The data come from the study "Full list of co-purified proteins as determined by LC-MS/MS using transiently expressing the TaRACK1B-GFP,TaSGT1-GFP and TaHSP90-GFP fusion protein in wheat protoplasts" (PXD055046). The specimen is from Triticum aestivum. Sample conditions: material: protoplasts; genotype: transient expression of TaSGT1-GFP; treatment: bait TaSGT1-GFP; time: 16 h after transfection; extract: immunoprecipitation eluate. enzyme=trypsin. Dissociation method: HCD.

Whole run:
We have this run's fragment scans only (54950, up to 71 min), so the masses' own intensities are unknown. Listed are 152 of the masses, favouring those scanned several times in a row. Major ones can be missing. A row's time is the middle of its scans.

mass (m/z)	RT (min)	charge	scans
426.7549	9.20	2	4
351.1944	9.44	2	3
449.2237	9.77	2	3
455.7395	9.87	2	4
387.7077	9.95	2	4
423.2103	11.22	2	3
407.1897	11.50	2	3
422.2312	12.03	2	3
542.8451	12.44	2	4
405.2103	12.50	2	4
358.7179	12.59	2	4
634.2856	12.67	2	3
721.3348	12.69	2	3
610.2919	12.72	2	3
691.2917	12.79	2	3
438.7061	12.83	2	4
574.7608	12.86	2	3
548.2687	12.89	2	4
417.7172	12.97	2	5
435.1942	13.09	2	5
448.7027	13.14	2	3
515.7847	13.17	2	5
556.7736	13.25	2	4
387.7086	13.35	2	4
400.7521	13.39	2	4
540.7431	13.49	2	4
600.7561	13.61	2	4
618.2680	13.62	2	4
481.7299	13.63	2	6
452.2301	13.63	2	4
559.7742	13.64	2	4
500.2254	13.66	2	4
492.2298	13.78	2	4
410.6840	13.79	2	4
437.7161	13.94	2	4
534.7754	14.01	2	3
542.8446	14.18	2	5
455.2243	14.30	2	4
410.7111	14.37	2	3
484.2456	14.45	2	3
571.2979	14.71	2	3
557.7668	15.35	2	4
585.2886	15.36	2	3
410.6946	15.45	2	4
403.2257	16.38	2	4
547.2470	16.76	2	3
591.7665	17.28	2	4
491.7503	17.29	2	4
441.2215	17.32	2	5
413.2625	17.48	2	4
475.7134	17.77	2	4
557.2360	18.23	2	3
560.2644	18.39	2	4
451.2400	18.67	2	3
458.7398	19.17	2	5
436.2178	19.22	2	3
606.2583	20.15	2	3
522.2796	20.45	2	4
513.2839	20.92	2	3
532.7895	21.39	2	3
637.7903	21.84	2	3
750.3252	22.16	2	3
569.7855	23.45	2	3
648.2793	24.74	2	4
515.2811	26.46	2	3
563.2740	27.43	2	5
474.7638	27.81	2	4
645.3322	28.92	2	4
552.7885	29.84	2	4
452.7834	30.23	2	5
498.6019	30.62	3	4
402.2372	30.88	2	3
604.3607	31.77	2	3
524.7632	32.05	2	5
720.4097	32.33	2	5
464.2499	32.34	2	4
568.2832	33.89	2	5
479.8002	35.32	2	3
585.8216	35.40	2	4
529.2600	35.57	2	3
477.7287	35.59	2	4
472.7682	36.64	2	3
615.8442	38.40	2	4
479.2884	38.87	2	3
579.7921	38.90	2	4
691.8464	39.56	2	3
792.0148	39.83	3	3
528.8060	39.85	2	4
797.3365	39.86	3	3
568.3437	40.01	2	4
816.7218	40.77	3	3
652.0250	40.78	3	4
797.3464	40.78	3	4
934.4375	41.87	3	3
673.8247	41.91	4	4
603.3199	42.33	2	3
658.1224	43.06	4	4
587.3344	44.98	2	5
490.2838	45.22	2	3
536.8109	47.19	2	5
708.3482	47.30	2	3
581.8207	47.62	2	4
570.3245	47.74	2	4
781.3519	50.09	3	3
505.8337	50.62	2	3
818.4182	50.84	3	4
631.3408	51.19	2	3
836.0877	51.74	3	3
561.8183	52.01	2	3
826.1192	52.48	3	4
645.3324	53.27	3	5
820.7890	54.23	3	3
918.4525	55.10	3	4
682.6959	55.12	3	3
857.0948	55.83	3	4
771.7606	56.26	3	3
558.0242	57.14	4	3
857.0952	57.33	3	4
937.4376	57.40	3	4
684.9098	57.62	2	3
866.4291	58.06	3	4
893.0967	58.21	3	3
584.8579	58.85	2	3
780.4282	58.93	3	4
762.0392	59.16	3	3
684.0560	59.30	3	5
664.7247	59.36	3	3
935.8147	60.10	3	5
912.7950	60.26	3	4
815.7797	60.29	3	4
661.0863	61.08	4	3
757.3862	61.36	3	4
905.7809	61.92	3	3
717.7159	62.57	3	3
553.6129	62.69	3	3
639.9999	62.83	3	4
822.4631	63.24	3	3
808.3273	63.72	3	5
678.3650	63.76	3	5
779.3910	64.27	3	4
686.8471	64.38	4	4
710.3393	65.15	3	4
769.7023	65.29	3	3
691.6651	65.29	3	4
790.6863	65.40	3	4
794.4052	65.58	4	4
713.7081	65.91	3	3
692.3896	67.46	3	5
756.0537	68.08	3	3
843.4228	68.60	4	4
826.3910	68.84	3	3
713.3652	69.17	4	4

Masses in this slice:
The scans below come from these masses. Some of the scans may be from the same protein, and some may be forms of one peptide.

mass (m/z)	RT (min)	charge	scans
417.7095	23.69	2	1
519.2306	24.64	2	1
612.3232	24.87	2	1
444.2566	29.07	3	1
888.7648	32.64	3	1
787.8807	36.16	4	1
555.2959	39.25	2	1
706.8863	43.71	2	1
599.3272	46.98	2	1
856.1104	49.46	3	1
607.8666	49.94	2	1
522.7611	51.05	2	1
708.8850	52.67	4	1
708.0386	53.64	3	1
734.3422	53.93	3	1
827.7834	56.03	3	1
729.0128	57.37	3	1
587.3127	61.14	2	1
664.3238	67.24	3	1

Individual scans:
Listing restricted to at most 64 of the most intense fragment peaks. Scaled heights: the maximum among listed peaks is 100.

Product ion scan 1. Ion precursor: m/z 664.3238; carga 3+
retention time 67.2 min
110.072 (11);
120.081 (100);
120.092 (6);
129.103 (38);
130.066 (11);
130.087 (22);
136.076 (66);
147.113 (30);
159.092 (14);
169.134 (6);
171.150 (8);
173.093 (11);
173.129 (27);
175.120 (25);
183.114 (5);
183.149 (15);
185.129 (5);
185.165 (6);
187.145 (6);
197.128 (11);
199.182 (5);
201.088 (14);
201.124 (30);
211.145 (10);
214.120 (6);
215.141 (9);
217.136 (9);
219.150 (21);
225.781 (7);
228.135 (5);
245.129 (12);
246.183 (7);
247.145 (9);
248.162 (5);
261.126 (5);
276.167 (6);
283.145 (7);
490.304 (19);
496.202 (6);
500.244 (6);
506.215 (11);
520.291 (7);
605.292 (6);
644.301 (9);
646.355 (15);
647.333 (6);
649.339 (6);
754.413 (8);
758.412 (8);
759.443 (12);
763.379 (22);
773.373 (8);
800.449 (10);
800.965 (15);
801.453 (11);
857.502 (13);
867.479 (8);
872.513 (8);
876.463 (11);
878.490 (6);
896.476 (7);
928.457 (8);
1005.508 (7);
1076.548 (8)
Putative peptide: FVSDGVFYAELNEMLTR [near certain]
Protein: 30S ribosomal protein S3, chloroplastic (LOC123060376, W5I1R7)
What each peak is: y1 = 175.120 | y2 = 276.167 | y4 = 520.291 | y5 = 649.339 | y6 = 763.379 | y7 = 876.463 | y8 = 1005.508 | y9 = 1076.548 | b2 = 247.145 | b6 = 605.292 | a2 = 219.150 | imm. F = 120.081 | imm. Y = 136.076

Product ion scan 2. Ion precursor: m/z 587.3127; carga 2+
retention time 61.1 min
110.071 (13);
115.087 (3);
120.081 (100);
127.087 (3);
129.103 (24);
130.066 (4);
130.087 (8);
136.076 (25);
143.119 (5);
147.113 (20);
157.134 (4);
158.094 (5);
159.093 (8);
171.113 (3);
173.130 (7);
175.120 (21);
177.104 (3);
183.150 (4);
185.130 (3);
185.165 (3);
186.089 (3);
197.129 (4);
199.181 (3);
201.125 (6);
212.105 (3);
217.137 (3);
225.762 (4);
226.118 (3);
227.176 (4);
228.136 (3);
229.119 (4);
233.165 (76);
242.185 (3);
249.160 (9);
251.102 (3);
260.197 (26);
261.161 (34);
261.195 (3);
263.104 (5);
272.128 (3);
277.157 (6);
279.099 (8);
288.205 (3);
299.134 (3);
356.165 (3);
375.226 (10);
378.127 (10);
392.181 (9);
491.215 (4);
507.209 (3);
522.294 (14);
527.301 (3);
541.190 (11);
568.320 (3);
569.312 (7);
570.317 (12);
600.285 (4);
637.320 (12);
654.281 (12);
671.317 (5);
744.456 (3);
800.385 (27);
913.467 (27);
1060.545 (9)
Putative peptide: LFLYDFDLK [near certain]
Protein: DCD domain-containing protein (A0A3B6NTT2)
What each peak is: y1 = 147.113 | y2 = 260.197 | y3 = 375.226 | y4 = 522.294 | y5 = 637.320 | y6 = 800.385 | y7 = 913.467 | y8 = 1060.545 | b2 = 261.161 | y1-18 = 129.103 | y1-17 = 130.087 | y2-18 = 242.185 | y6-17^2 = 392.181 | a2 = 233.165 | internal DL-28 = 201.125 | internal DL = 229.119 | internal LY-28 = 249.160 | internal YD-28 = 251.102 | internal DF = 263.104 | internal LY = 277.157 | internal YD = 279.099 | internal DFDL = 491.215 | imm. F = 120.081 | imm. Y = 136.076

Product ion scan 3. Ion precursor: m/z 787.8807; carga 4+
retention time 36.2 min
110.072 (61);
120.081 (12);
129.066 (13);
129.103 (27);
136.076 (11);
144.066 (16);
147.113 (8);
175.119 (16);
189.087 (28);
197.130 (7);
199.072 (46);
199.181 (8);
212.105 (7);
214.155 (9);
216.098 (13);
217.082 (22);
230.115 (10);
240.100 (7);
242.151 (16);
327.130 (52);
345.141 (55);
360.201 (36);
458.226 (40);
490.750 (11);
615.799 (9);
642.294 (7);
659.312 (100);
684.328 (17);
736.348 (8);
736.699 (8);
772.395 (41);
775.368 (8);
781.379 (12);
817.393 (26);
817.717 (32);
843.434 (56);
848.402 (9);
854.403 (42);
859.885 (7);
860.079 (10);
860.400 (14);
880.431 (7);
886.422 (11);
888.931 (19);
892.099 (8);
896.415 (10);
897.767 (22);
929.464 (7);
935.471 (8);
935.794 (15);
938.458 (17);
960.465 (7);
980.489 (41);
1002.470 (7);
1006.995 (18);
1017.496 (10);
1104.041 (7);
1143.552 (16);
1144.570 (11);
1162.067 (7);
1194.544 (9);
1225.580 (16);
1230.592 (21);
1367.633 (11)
Putative peptide: DTQLLQGADGHHVYFVHSYHALPSDANR [near certain]
Protein: Imidazole glycerol phosphate synthase hisHF (LOC123085324, A0A3B6HQ17)
What each peak is: y1 = 175.119 | y3 = 360.201 | y6 = 659.312 | y7 = 772.395 | y8 = 843.434 | y9 = 980.489 | y9^2 = 490.750 | y10 = 1143.552 | y11 = 1230.592 | y11^2 = 615.799 | y12 = 1367.633 | y12^2 = 684.328 | y15^2 = 888.931 | y16^2 = 938.458 | y17^2 = 1006.995 | y19^2 = 1104.041 | y19^3 = 736.348 | y22^2 = 1225.580 | y22^3 = 817.393 | y23^3 = 860.079 | y24^3 = 897.767 | y25^3 = 935.471 | b2 = 217.082 | b3 = 345.141 | b4 = 458.226 | b24^3 = 892.099 | y6-17 = 642.294 | y16-18^2 = 929.464 | b2-18 = 199.072 | b3-18 = 327.130 | a2 = 189.087 | internal GA = 129.066 | internal TQ-18 = 212.105 | internal QL-28 = 214.155 | internal TQ = 230.115 | internal QL = 242.151 | imm. H = 110.072 | imm. F = 120.081 | imm. Y = 136.076

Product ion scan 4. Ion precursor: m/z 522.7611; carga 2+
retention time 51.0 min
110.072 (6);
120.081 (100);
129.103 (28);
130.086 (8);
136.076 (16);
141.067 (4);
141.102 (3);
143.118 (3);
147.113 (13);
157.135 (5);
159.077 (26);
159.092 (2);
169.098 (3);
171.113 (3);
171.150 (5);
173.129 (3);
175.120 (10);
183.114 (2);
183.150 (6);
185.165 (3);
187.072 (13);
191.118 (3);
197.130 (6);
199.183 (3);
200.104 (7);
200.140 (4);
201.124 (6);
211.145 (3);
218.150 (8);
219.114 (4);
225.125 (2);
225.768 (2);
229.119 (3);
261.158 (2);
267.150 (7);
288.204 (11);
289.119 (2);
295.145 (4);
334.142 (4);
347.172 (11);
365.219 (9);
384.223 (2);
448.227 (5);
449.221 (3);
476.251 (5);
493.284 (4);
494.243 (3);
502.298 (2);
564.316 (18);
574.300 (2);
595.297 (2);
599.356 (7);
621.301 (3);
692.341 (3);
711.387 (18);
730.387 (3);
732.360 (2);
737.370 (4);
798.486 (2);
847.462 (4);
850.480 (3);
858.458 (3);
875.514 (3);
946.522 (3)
Putative peptide: DAFFAQFAK [near certain]
Protein: Peroxidase (CAMPLR22A2D_LOCUS5726, A0A9R1JJK9)
What each peak is: y1 = 147.113 | y2 = 218.150 | y3 = 365.219 | y4 = 493.284 | y5 = 564.316 | y6 = 711.387 | y7 = 858.458 | b2 = 187.072 | b3 = 334.142 | y1-18 = 129.103 | y1-17 = 130.086 | y2-18 = 200.140 | y2-17 = 201.124 | y4-17 = 476.251 | a2 = 159.077 | internal AF-28 = 191.118 | internal AQ = 200.104 | internal AF = 219.114 | internal FF-28 = 267.150 | internal FF = 295.145 | internal FAQ = 347.172 | internal FFAQ = 494.243 | imm. F = 120.081

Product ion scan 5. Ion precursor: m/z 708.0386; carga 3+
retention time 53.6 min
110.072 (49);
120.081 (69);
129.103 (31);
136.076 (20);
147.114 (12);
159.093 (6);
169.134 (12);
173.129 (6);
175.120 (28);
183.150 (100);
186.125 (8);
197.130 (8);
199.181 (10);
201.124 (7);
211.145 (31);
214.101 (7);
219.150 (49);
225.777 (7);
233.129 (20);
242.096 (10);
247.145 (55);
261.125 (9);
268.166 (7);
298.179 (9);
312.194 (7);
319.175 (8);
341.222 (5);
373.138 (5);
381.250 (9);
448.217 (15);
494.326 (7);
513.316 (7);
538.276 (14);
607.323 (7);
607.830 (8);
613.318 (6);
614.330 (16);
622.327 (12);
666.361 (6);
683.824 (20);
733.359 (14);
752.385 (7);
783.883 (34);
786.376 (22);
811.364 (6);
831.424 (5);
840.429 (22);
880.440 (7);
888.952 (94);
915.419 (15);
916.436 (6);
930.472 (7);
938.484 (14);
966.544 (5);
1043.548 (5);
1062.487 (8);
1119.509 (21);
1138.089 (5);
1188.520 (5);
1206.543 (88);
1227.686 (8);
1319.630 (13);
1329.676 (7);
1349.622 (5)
Putative peptide: VFVPLTVGGGIRDFTDESGR [near certain]
Protein: Imidazole glycerol phosphate synthase hisHF (LOC123085324, A0A3B6HQ17)
What each peak is: y1 = 175.120 | y3 = 319.175 | y4 = 448.217 | y7 = 811.364 | y13^2 = 683.824 | y14^2 = 733.359 | y15^2 = 783.883 | y16^2 = 840.429 | y17^2 = 888.952 | y18^2 = 938.484 | b2 = 247.145 | y13-17 = 1349.622 | y16-18^2 = 831.424 | y17-17^2 = 880.440 | a2 = 219.150 | internal PLT = 312.194 | imm. F = 120.081

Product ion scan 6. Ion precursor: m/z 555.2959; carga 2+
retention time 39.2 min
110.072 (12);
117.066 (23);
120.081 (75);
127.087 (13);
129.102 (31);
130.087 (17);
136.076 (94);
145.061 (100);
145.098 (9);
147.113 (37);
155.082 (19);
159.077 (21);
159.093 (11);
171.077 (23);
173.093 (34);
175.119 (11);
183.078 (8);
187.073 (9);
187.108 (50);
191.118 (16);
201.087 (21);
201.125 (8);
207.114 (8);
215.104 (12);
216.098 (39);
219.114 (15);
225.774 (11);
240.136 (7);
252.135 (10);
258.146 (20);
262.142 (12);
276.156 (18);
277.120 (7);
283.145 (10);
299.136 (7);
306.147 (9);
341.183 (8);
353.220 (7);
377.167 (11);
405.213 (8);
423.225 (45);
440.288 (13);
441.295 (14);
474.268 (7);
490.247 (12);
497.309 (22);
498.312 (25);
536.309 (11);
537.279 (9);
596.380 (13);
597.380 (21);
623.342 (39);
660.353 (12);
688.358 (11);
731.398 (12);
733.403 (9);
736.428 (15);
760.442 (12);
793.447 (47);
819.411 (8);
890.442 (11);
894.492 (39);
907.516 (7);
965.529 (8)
Putative peptide: SGATGLSIFEK [near certain]
Protein: Imidazole glycerol phosphate synthase hisHF (LOC123085324, A0A3B6HQ17)
What each peak is: y1 = 147.113 | y2 = 276.156 | y3 = 423.225 | y4 = 536.309 | y5 = 623.342 | y6 = 736.428 | y7 = 793.447 | y8 = 894.492 | y9 = 965.529 | b2 = 145.061 | b3 = 216.098 | y1-18 = 129.102 | y1-17 = 130.087 | y2-18 = 258.146 | y3-18 = 405.213 | y9-18^2 = 474.268 | b4-18 = 299.136 | a2 = 117.066 | internal AT-28 = 145.098 | internal AT-18 = 155.082 | internal TG = 159.077 | internal AT = 173.093 | internal LS = 201.125 | internal FE = 277.120 | imm. F = 120.081

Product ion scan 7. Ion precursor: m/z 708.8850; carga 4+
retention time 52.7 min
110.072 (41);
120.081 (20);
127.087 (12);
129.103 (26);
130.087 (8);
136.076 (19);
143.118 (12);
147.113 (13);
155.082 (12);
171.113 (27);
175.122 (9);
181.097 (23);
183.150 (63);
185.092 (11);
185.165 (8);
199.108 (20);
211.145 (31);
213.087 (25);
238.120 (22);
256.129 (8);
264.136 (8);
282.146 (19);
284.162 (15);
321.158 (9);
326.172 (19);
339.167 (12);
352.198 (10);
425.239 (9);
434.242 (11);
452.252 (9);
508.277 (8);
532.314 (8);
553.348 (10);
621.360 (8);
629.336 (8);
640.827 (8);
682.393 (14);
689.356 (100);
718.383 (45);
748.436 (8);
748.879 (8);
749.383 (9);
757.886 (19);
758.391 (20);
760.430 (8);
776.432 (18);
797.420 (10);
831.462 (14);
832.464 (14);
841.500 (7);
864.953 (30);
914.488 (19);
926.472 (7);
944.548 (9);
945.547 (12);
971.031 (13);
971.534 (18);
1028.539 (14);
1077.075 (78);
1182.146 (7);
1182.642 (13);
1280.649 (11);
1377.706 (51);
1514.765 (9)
Putative peptide: LGPTTPLPDLVTIHPPKEEDELRPPA [near certain]
Protein: 30S ribosomal protein S3, chloroplastic (LOC123060376, W5I1R7)
What each peak is: y3 = 284.162 | y5 = 553.348 | y6 = 682.393 | y7 = 797.420 | y8 = 926.472 | y11 = 1280.649 | y11^2 = 640.827 | y12 = 1377.706 | y12^2 = 689.356 | y13 = 1514.765 | y13^2 = 757.886 | y15^2 = 864.953 | y16^2 = 914.488 | y17^2 = 971.031 | y18^2 = 1028.539 | y19^2 = 1077.075 | y19^3 = 718.383 | y21^2 = 1182.146 | b2 = 171.113 | y13-18^2 = 748.879 | b5-18 = 452.252 | a2 = 143.118 | internal GP-28 = 127.087 | internal GP = 155.082 | internal PT-18 = 181.097 | internal PL-28 = 183.150 | internal PD-28 = 185.092 | internal PT = 199.108 | internal PL = 211.145 | internal PD = 213.087 | internal GPT-18 = 238.120 | internal GPT = 256.129 | internal LPD = 326.172 | internal TIH = 352.198 | internal PDLV = 425.239 | imm. H = 110.072 | y13-18^2 M+1 = 749.383 | y13^2 M+1 = 758.391 | y17^2 M+1 = 971.534 | y21^2 M+1 = 1182.642

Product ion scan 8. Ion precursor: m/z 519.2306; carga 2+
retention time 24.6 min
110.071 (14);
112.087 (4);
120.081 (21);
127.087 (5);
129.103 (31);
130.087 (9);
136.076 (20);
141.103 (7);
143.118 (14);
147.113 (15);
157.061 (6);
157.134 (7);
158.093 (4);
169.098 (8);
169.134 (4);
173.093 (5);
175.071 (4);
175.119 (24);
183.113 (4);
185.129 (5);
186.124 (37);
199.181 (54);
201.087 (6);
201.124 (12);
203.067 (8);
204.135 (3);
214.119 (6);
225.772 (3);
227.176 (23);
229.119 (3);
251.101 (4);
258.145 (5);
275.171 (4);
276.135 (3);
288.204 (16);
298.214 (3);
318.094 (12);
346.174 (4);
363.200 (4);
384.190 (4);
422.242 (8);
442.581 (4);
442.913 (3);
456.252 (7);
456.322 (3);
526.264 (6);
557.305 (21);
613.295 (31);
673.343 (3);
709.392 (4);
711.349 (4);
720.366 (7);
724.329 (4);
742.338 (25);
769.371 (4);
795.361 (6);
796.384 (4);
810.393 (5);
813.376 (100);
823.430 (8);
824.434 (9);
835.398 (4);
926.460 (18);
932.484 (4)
Putative peptide: SDDYPGDLR [near certain]
Protein: NAD-dependent epimerase/dehydratase domain-containing protein (A0A3B6D591)
What each peak is: y1 = 175.119 | y2 = 288.204 | y5 = 557.305 | y6 = 720.366 | y7 = 835.398 | b2 = 203.067 | b3 = 318.094 | y1-17 = 158.093 | a2 = 175.071 | imm. R-17 = 112.087 | imm. Y = 136.076

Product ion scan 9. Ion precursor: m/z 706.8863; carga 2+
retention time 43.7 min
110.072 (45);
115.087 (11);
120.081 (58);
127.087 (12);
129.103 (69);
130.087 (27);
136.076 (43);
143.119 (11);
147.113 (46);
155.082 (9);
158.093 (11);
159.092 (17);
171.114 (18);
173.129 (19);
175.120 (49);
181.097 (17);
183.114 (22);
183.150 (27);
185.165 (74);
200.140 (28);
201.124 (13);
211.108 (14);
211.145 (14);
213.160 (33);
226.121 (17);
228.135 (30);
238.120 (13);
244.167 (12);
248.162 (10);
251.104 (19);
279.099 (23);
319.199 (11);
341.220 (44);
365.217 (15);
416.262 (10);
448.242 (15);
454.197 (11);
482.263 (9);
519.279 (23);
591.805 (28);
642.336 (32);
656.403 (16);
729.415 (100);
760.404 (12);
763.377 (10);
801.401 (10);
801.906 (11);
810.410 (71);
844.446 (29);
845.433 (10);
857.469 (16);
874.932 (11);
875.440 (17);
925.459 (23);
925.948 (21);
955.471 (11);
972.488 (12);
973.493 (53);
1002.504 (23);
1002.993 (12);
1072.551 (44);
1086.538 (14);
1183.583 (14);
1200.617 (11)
Putative peptide: LVQVEDPLAEATK [near certain]
Protein: Uncharacterized protein (LOC123070131, A0A3B6FQP1)
What each peak is: y1 = 147.113 | y2 = 248.162 | y3 = 319.199 | y4 = 448.242 | y5 = 519.279 | y7 = 729.415 | y7^2 = 365.217 | y8 = 844.446 | y9 = 973.493 | y10 = 1072.551 | y11 = 1200.617 | b2 = 213.160 | b3 = 341.220 | y1-18 = 129.103 | y1-17 = 130.087 | y9-18 = 955.471 | y11-17 = 1183.583 | y11-18^2 = 591.805 | a2 = 185.165 | internal PLAEA = 482.263

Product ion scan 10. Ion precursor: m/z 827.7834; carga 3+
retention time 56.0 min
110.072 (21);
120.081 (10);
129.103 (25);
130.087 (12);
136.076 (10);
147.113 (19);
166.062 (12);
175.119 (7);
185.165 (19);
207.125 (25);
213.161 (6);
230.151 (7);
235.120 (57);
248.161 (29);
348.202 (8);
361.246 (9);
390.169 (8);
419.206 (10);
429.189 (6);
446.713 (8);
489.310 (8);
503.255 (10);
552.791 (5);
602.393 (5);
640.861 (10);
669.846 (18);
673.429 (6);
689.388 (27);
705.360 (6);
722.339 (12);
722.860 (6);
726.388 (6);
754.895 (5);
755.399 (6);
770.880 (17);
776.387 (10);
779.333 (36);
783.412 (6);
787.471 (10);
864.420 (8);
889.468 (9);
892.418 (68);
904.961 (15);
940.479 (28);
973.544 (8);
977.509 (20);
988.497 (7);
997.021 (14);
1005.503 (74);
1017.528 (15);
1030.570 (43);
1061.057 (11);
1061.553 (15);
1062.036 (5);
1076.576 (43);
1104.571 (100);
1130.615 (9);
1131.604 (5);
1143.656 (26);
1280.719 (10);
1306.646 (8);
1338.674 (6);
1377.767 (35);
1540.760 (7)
Putative peptide: RFDSSEGLIVPHIGWNALQITK [near certain]
Protein: Imidazole glycerol phosphate synthase hisHF (LOC123085324, A0A3B6HQ17)
What each peak is: y1 = 147.113 | y2 = 248.161 | y3 = 361.246 | y5 = 602.393 | y6 = 673.429 | y7 = 787.471 | y8 = 973.544 | y9 = 1030.570 | y10 = 1143.656 | y11 = 1280.719 | y11^2 = 640.861 | y12 = 1377.767 | y12^2 = 689.388 | b3 = 419.206 | b7 = 779.333 | b7^2 = 390.169 | b8 = 892.418 | b8^2 = 446.713 | b9 = 1005.503 | b9^2 = 503.255 | b10 = 1104.571 | b10^2 = 552.791 | b12 = 1338.674 | b12^2 = 669.846 | b13^2 = 726.388 | b14^2 = 754.895 | b16^2 = 904.961 | b17^2 = 940.479 | b18^2 = 997.021 | b19^2 = 1061.057 | y1-18 = 129.103 | y1-17 = 130.087 | y2-18 = 230.151 | a8 = 864.420 | a9 = 977.509 | a10 = 1076.576 | internal IV-28 = 185.165 | internal PH-28 = 207.125 | internal IV = 213.161 | internal PH = 235.120 | internal PHI = 348.202 | internal GWNA = 429.189 | imm. H = 110.072 | imm. F = 120.081 | b14^2 M+1 = 755.399 | b19^2 M+1 = 1061.553

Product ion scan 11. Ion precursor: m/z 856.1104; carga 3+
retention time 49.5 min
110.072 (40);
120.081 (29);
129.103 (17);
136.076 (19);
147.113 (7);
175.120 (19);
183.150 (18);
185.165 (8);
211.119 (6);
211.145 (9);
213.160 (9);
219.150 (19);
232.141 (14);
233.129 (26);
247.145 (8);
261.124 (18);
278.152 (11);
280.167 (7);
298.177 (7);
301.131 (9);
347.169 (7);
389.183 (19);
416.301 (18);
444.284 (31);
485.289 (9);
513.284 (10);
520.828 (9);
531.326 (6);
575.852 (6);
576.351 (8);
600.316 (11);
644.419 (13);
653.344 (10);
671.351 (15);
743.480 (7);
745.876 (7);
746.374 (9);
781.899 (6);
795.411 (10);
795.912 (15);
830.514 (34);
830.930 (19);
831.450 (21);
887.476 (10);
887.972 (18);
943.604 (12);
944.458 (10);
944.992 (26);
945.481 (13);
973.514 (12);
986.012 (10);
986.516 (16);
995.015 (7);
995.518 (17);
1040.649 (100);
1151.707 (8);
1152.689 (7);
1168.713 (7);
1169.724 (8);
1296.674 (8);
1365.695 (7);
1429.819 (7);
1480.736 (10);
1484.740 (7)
Putative peptide: VFGQTASTDHHSELTDIGIIPSLK [toss-up]
Protein: NAD-dependent epimerase/dehydratase domain-containing protein (A0A3B6D591), if the peptide is right
What each peak is: y1 = 147.113 | y4 = 444.284 | y11 = 1169.724 | y16^2 = 887.972 | b2 = 247.145 | y1-18 = 129.103 | y11-18 = 1151.707 | y11-17 = 1152.689 | y11-18^2 = 576.351 | a2 = 219.150 | internal IPS-18 = 280.167 | internal IPS = 298.177 | imm. H = 110.072 | imm. F = 120.081
Probable co-eluting peptide: LVYHSAPSSSGPLHGVALNTPYQPLSVIDLKR, 4+, precursor 854.96. Ions: y1 = 175.120 | b2 = 213.160 | y3 = 416.301 | b4 = 513.284 | y4 = 531.326 | b5 = 600.316 | b6 = 671.351 | y6 = 743.480 | y7 = 830.514 | y9 = 1040.649 | y10 = 1168.713

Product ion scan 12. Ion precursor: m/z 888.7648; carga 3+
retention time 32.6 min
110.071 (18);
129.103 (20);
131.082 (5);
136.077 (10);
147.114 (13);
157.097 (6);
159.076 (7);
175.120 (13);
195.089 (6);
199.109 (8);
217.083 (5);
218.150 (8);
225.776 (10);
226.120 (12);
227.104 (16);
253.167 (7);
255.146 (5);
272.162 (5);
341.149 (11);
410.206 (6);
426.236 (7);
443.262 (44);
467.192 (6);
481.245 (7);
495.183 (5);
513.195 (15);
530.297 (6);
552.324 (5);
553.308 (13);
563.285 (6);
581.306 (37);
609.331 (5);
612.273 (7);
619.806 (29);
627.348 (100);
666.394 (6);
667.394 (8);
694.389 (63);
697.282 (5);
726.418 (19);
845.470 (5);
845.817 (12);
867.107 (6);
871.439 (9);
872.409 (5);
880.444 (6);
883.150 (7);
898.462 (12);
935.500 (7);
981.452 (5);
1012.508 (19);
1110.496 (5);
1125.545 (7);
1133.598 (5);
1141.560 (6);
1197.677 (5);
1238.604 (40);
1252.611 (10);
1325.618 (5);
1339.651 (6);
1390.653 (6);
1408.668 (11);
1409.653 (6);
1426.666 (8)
Putative peptide: SAITAHIPGSTSESSPENGDVPSPQAK [near certain]
Protein: Uncharacterized protein (LOC123070131, A0A3B6FQP1)
What each peak is: y1 = 147.114 | y2 = 218.150 | y4 = 443.262 | y5 = 530.297 | y6 = 627.348 | y7 = 726.418 | y9 = 898.462 | y10 = 1012.508 | y11 = 1141.560 | y12 = 1238.604 | y12^2 = 619.806 | y13 = 1325.618 | b2 = 159.076 | b3 = 272.162 | b6 = 581.306 | b7 = 694.389 | b10 = 935.500 | b13 = 1252.611 | b14 = 1339.651 | b15 = 1426.666 | y1-18 = 129.103 | y6-18 = 609.331 | y9-18 = 880.444 | b5-18 = 426.236 | b6-18 = 563.285 | b15-18 = 1408.668 | a2 = 131.082 | a6 = 553.308 | a7 = 666.394 | internal PE-28 = 199.109 | internal SE = 217.083 | internal PQ = 226.120 | internal PE = 227.104 | internal PEN = 341.149 | internal PSPQ = 410.206 | internal PSPQA = 481.245 | internal PENGD = 513.195 | imm. H = 110.071

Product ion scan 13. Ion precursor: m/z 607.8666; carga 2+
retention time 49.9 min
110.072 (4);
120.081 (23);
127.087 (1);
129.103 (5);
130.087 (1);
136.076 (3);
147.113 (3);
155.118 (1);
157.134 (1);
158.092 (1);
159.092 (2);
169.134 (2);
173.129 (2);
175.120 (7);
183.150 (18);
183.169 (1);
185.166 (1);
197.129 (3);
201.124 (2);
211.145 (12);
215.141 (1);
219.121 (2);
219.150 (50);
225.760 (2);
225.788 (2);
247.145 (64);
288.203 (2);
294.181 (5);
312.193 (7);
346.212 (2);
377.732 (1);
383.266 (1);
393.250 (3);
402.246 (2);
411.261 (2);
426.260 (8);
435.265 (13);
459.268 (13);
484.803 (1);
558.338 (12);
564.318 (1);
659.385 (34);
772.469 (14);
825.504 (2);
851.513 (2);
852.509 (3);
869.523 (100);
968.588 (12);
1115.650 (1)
Against scan 5, the neutral mass is about 907.38 Da lighter. Recurring here: scan 5's b2 and y1. Moved by the same mass, divided by the ion's charge: that scan's y17^2 to 435.265 (y9^2 here), y18^2 to 484.803 (y10^2 here).
Putative peptide: VFVPLTVGGGIR [near certain]
Protein: Imidazole glycerol phosphate synthase hisHF (LOC123085324, A0A3B6HQ17)
What each peak is: y1 = 175.120 | y2 = 288.203 | y4 = 402.246 | y5 = 459.268 | y6 = 558.338 | y7 = 659.385 | y8 = 772.469 | y9 = 869.523 | y9^2 = 435.265 | y10 = 968.588 | y10^2 = 484.803 | y11 = 1115.650 | b2 = 247.145 | b3 = 346.212 | y1-17 = 158.092 | y8-18^2 = 377.732 | y9-18 = 851.513 | y9-18^2 = 426.260 | a2 = 219.150 | internal VP-28 = 169.134 | internal TV-28 = 173.129 | internal PL-28 = 183.150 | internal VP = 197.129 | internal TV = 201.124 | internal PL = 211.145 | internal LT = 215.141 | internal PLT-18 = 294.181 | internal PLT = 312.193 | internal VPLT = 411.261 | imm. F = 120.081

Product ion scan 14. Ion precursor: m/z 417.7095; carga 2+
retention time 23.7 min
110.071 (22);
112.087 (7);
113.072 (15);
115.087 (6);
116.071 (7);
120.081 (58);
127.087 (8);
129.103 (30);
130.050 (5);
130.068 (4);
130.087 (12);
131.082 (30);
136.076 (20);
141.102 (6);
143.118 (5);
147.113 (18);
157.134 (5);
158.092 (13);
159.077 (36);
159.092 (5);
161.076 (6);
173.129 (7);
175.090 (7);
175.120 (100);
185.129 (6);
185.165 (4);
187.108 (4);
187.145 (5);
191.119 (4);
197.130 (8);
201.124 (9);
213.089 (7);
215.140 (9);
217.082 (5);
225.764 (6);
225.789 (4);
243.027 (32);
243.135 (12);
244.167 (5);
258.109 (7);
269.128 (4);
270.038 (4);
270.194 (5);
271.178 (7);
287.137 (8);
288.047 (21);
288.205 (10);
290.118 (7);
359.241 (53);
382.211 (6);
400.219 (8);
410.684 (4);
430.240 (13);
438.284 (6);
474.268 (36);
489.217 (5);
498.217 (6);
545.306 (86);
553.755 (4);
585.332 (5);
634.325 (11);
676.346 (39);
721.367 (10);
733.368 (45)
Putative peptide: TGMADALR [near certain]
Protein: Imidazole glycerol phosphate synthase hisHF (LOC123085324, A0A3B6HQ17)
What each peak is: y1 = 175.120 | y2 = 288.205 | y3 = 359.241 | y4 = 474.268 | y5 = 545.306 | y6 = 676.346 | y7 = 733.368 | b2 = 159.077 | b3 = 290.118 | y1-17 = 158.092 | y2-18 = 270.194 | y2-17 = 271.178 | a2 = 131.082 | internal AL-28 = 157.134 | internal AL = 185.129 | internal ADA = 258.109 | imm. R-17 = 112.087

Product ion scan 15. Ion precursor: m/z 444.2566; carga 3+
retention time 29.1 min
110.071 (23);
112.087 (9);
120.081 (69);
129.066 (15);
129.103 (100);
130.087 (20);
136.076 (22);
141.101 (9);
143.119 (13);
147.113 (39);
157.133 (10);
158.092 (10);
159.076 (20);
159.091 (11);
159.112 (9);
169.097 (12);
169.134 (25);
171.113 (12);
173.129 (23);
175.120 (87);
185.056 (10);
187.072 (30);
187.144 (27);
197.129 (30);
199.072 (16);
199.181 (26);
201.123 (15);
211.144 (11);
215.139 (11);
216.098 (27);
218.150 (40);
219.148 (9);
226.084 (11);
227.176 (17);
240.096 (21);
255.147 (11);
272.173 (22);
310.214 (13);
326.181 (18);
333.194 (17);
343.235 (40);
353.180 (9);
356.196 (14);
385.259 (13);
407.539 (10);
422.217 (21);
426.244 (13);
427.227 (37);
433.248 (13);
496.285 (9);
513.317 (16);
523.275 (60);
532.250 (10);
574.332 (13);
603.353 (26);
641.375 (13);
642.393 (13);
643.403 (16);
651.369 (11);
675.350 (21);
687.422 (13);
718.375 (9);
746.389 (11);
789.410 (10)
Putative peptide: [Gln->pyro-Glu]-QQLLTLKPNHR [very likely]
Protein: Uncharacterized protein (LOC123070131, A0A3B6FQP1)
What each peak is: y1 = 175.120 | y4 = 523.275 | y5 = 651.369 | y7^2 = 433.248 | b2 = 240.096 | b3 = 353.180 | y1-17 = 158.092 | imm. H = 110.071 | imm. R-17 = 112.087

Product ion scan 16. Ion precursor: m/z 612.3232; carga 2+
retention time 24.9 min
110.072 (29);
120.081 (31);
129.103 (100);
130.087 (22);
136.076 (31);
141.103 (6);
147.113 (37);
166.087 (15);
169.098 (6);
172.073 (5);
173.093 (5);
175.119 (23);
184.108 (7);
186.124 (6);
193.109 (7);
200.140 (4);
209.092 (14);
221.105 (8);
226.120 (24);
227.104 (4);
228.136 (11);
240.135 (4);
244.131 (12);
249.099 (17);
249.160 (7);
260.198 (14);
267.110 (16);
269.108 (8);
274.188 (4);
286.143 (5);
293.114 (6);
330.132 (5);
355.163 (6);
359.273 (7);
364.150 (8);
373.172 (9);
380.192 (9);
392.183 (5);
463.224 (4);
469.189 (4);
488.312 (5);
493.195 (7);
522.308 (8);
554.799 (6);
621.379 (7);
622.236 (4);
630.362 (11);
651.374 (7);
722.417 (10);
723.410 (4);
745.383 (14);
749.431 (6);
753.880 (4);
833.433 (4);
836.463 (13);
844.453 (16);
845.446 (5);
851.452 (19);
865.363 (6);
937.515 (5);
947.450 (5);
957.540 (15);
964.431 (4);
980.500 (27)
Putative peptide: EHLVDAGVEVR [near certain]
Protein: Imidazole glycerol phosphate synthase hisHF (LOC123085324, A0A3B6HQ17)
What each peak is: y1 = 175.119 | y2 = 274.188 | y6 = 630.362 | y7 = 745.383 | y8 = 844.453 | y9 = 957.540 | b2 = 267.110 | b3 = 380.192 | b2-18 = 249.099 | internal AGV = 228.136 | internal VDA = 286.143 | imm. H = 110.072

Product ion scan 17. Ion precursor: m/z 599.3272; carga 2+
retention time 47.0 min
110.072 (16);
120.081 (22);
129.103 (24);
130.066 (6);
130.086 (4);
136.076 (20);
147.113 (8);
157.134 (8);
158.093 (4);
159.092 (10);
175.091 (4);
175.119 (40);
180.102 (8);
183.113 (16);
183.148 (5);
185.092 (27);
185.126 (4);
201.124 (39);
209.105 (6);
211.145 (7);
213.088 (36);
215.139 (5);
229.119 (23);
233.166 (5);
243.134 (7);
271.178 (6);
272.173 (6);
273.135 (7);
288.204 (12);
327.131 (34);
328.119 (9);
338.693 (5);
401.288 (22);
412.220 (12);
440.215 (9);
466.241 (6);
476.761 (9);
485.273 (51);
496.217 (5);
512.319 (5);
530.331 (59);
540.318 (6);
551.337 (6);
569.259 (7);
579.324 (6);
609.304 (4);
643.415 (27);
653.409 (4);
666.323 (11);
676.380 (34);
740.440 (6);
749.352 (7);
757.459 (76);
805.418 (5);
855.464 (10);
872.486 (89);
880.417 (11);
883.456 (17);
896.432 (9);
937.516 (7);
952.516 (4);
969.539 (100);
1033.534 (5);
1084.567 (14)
Putative peptide: IDPDNIEILR [near certain]
Protein: Uncharacterized protein (LOC123070131, A0A3B6FQP1)
What each peak is: y1 = 175.119 | y2 = 288.204 | y3 = 401.288 | y4 = 530.331 | y5 = 643.415 | y6 = 757.459 | y7 = 872.486 | y8 = 969.539 | y8^2 = 485.273 | y9 = 1084.567 | b2 = 229.119 | y1-17 = 158.093 | y2-17 = 271.178 | y4-18 = 512.319 | y7-17 = 855.464 | y8-17 = 952.516 | y8-17^2 = 476.761 | a2 = 201.124 | internal DP-28 = 185.092 | internal DP = 213.088 | internal IE-28 = 215.139 | internal IE = 243.134 | internal PDN = 327.131 | internal PDNI = 440.215 | internal PDNIE = 569.259
Probable co-eluting peptide: HAADTLGVDLEPLYQR, 3+, precursor 599.98. Ions: b2 = 209.105 | y3 = 466.241 | b5 = 496.217 | y4 = 579.324 | b6 = 609.304 | b7 = 666.323 | y5 = 676.380 | y6 = 805.418 | b9 = 880.417 | y8 = 1033.534

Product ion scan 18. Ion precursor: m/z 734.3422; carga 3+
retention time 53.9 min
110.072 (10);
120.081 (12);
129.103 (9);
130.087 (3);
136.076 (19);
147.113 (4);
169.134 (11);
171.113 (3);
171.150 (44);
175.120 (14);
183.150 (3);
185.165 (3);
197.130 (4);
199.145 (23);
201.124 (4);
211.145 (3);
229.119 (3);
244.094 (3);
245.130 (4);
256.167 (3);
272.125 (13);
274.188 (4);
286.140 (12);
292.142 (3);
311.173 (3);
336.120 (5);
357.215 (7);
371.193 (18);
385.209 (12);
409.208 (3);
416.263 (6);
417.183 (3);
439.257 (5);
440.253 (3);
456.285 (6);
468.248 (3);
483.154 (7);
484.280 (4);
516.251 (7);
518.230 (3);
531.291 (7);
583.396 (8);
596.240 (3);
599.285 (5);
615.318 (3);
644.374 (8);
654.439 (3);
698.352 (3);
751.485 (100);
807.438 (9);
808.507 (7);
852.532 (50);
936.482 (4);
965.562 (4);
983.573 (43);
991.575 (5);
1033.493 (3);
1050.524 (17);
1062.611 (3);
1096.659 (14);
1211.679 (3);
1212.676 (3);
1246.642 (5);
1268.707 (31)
Putative peptide: DGYM[Oxidation]ISSGQPVNEYIDAAVR [near certain]
Protein: 30S ribosomal protein S3, chloroplastic (LOC123060376, W5I1R7)
What each peak is: y1 = 175.120 | y2 = 274.188 | y4 = 416.263 | y5 = 531.291 | y6 = 644.374 | y7 = 807.438 | y8 = 936.482 | y9 = 1050.524 | y11 = 1246.642 | b3 = 336.120 | b4 = 483.154 | b5 = 596.240 | y9-17 = 1033.493 | y11-17^2 = 615.318 | imm. Y = 136.076
Probable co-eluting peptide: VVGDLMTPAPLVVR, 2+, precursor 733.92. Ions: b2 = 199.145 | b3 = 256.167 | b4 = 371.193 | b5 = 484.280 | y5 = 583.396 | y7 = 751.485 | y8 = 852.532 | y9 = 983.573 | y10 = 1096.659 | y11 = 1211.679 | y12 = 1268.707

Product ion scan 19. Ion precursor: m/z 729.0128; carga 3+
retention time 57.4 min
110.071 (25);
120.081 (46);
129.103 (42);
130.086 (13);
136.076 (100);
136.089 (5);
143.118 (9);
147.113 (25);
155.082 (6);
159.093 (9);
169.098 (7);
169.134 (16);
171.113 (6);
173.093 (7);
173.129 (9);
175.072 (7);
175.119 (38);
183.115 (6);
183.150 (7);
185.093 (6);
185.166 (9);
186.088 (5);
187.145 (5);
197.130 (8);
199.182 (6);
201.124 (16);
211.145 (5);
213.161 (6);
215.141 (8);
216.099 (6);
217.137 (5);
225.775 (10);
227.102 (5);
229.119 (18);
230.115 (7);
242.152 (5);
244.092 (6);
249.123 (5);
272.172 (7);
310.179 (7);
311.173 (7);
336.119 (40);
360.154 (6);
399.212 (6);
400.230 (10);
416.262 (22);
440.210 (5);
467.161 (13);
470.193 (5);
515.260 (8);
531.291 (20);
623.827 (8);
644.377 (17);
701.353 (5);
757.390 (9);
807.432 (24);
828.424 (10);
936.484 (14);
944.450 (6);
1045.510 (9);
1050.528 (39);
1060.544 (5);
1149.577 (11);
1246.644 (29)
Against scan 18, this peptide measures about 15.99 Da lighter. Recurring here: that scan's y1, y4, y5, y6, y7, y8, y9 and y11. Moved by the same mass: that scan's b4 to 467.161.
Putative peptide: DGYMISSGQPVNEYIDAAVR [near certain]
Protein: 30S ribosomal protein S3, chloroplastic (LOC123060376, W5I1R7)
What each peak is: y1 = 175.119 | y4 = 416.262 | y5 = 531.291 | y6 = 644.377 | y7 = 807.432 | y8 = 936.484 | y9 = 1050.528 | y10 = 1149.577 | y11 = 1246.644 | y11^2 = 623.827 | b3 = 336.119 | b4 = 467.161 | internal AV-28 = 143.118 | internal PV-28 = 169.134 | internal AV = 171.113 | internal IS-28 = 173.129 | internal SS = 175.072 | internal IS-18 = 183.115 | internal GQ = 186.088 | internal PV = 197.130 | internal IS = 201.124 | internal NE-28 = 216.099 | internal ID = 229.119 | internal AAV = 242.152 | internal NE = 244.092 | internal PVN = 311.173 | internal SSGQ = 360.154 | imm. Y = 136.076

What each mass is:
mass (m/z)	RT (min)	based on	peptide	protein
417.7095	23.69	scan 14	TGMADALR	Imidazole glycerol phosphate synthase hisHF (A0A3B6HQ17)
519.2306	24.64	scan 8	SDDYPGDLR	NAD-dependent epimerase/dehydratase domain-containing protein (A0A3B6D591)
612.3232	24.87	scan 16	EHLVDAGVEVR	Imidazole glycerol phosphate synthase hisHF (A0A3B6HQ17)
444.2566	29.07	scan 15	[Gln->pyro-Glu]-QQLLTLKPNHR	Uncharacterized protein (A0A3B6FQP1)
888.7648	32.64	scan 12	SAITAHIPGSTSESSPENGDVPSPQAK	Uncharacterized protein (A0A3B6FQP1)
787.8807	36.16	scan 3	DTQLLQGADGHHVYFVHSYHALPSDANR	Imidazole glycerol phosphate synthase hisHF (A0A3B6HQ17)
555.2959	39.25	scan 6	SGATGLSIFEK	Imidazole glycerol phosphate synthase hisHF (A0A3B6HQ17)
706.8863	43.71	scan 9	LVQVEDPLAEATK	Uncharacterized protein (A0A3B6FQP1)
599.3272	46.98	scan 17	IDPDNIEILR	Uncharacterized protein (A0A3B6FQP1)
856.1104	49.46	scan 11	VFGQTASTDHHSELTDIGIIPSLK (uncertain)	NAD-dependent epimerase/dehydratase domain-containing protein (A0A3B6D591), if the peptide is right
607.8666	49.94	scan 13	VFVPLTVGGGIR	Imidazole glycerol phosphate synthase hisHF (A0A3B6HQ17)
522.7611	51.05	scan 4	DAFFAQFAK	Peroxidase (A0A9R1JJK9)
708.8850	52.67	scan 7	LGPTTPLPDLVTIHPPKEEDELRPPA	30S ribosomal protein S3, chloroplastic (W5I1R7)
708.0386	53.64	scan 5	VFVPLTVGGGIRDFTDESGR	Imidazole glycerol phosphate synthase hisHF (A0A3B6HQ17)
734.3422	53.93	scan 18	DGYM[Oxidation]ISSGQPVNEYIDAAVR	30S ribosomal protein S3, chloroplastic (W5I1R7)
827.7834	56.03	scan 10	RFDSSEGLIVPHIGWNALQITK	Imidazole glycerol phosphate synthase hisHF (A0A3B6HQ17)
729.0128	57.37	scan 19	DGYMISSGQPVNEYIDAAVR	30S ribosomal protein S3, chloroplastic (W5I1R7)
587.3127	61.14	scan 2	LFLYDFDLK	DCD domain-containing protein (A0A3B6NTT2)
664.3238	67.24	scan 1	FVSDGVFYAELNEMLTR	30S ribosomal protein S3, chloroplastic (W5I1R7)

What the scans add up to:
- Scans 1, 7, 18 and 19: 3 peptides of 30S ribosomal protein S3, chloroplastic (LOC123060376, W5I1R7). These scans cover residues 11-27, 154-173 and 198-223 of its 227 residues.
- Scans 3, 5, 6, 10, 13, 14 and 16: 7 peptides of Imidazole glycerol phosphate synthase hisHF (LOC123085324, A0A3B6HQ17). These scans cover residues 108-115, 156-205, 237-247, 354-373 and 568-578 of its 580 residues.
- Scans 9, 12, 15 and 17: 4 peptides of Uncharacterized protein (LOC123070131, A0A3B6FQP1). These scans cover residues 106-115, 135-145, 648-660 and 857-883 of its 908 residues.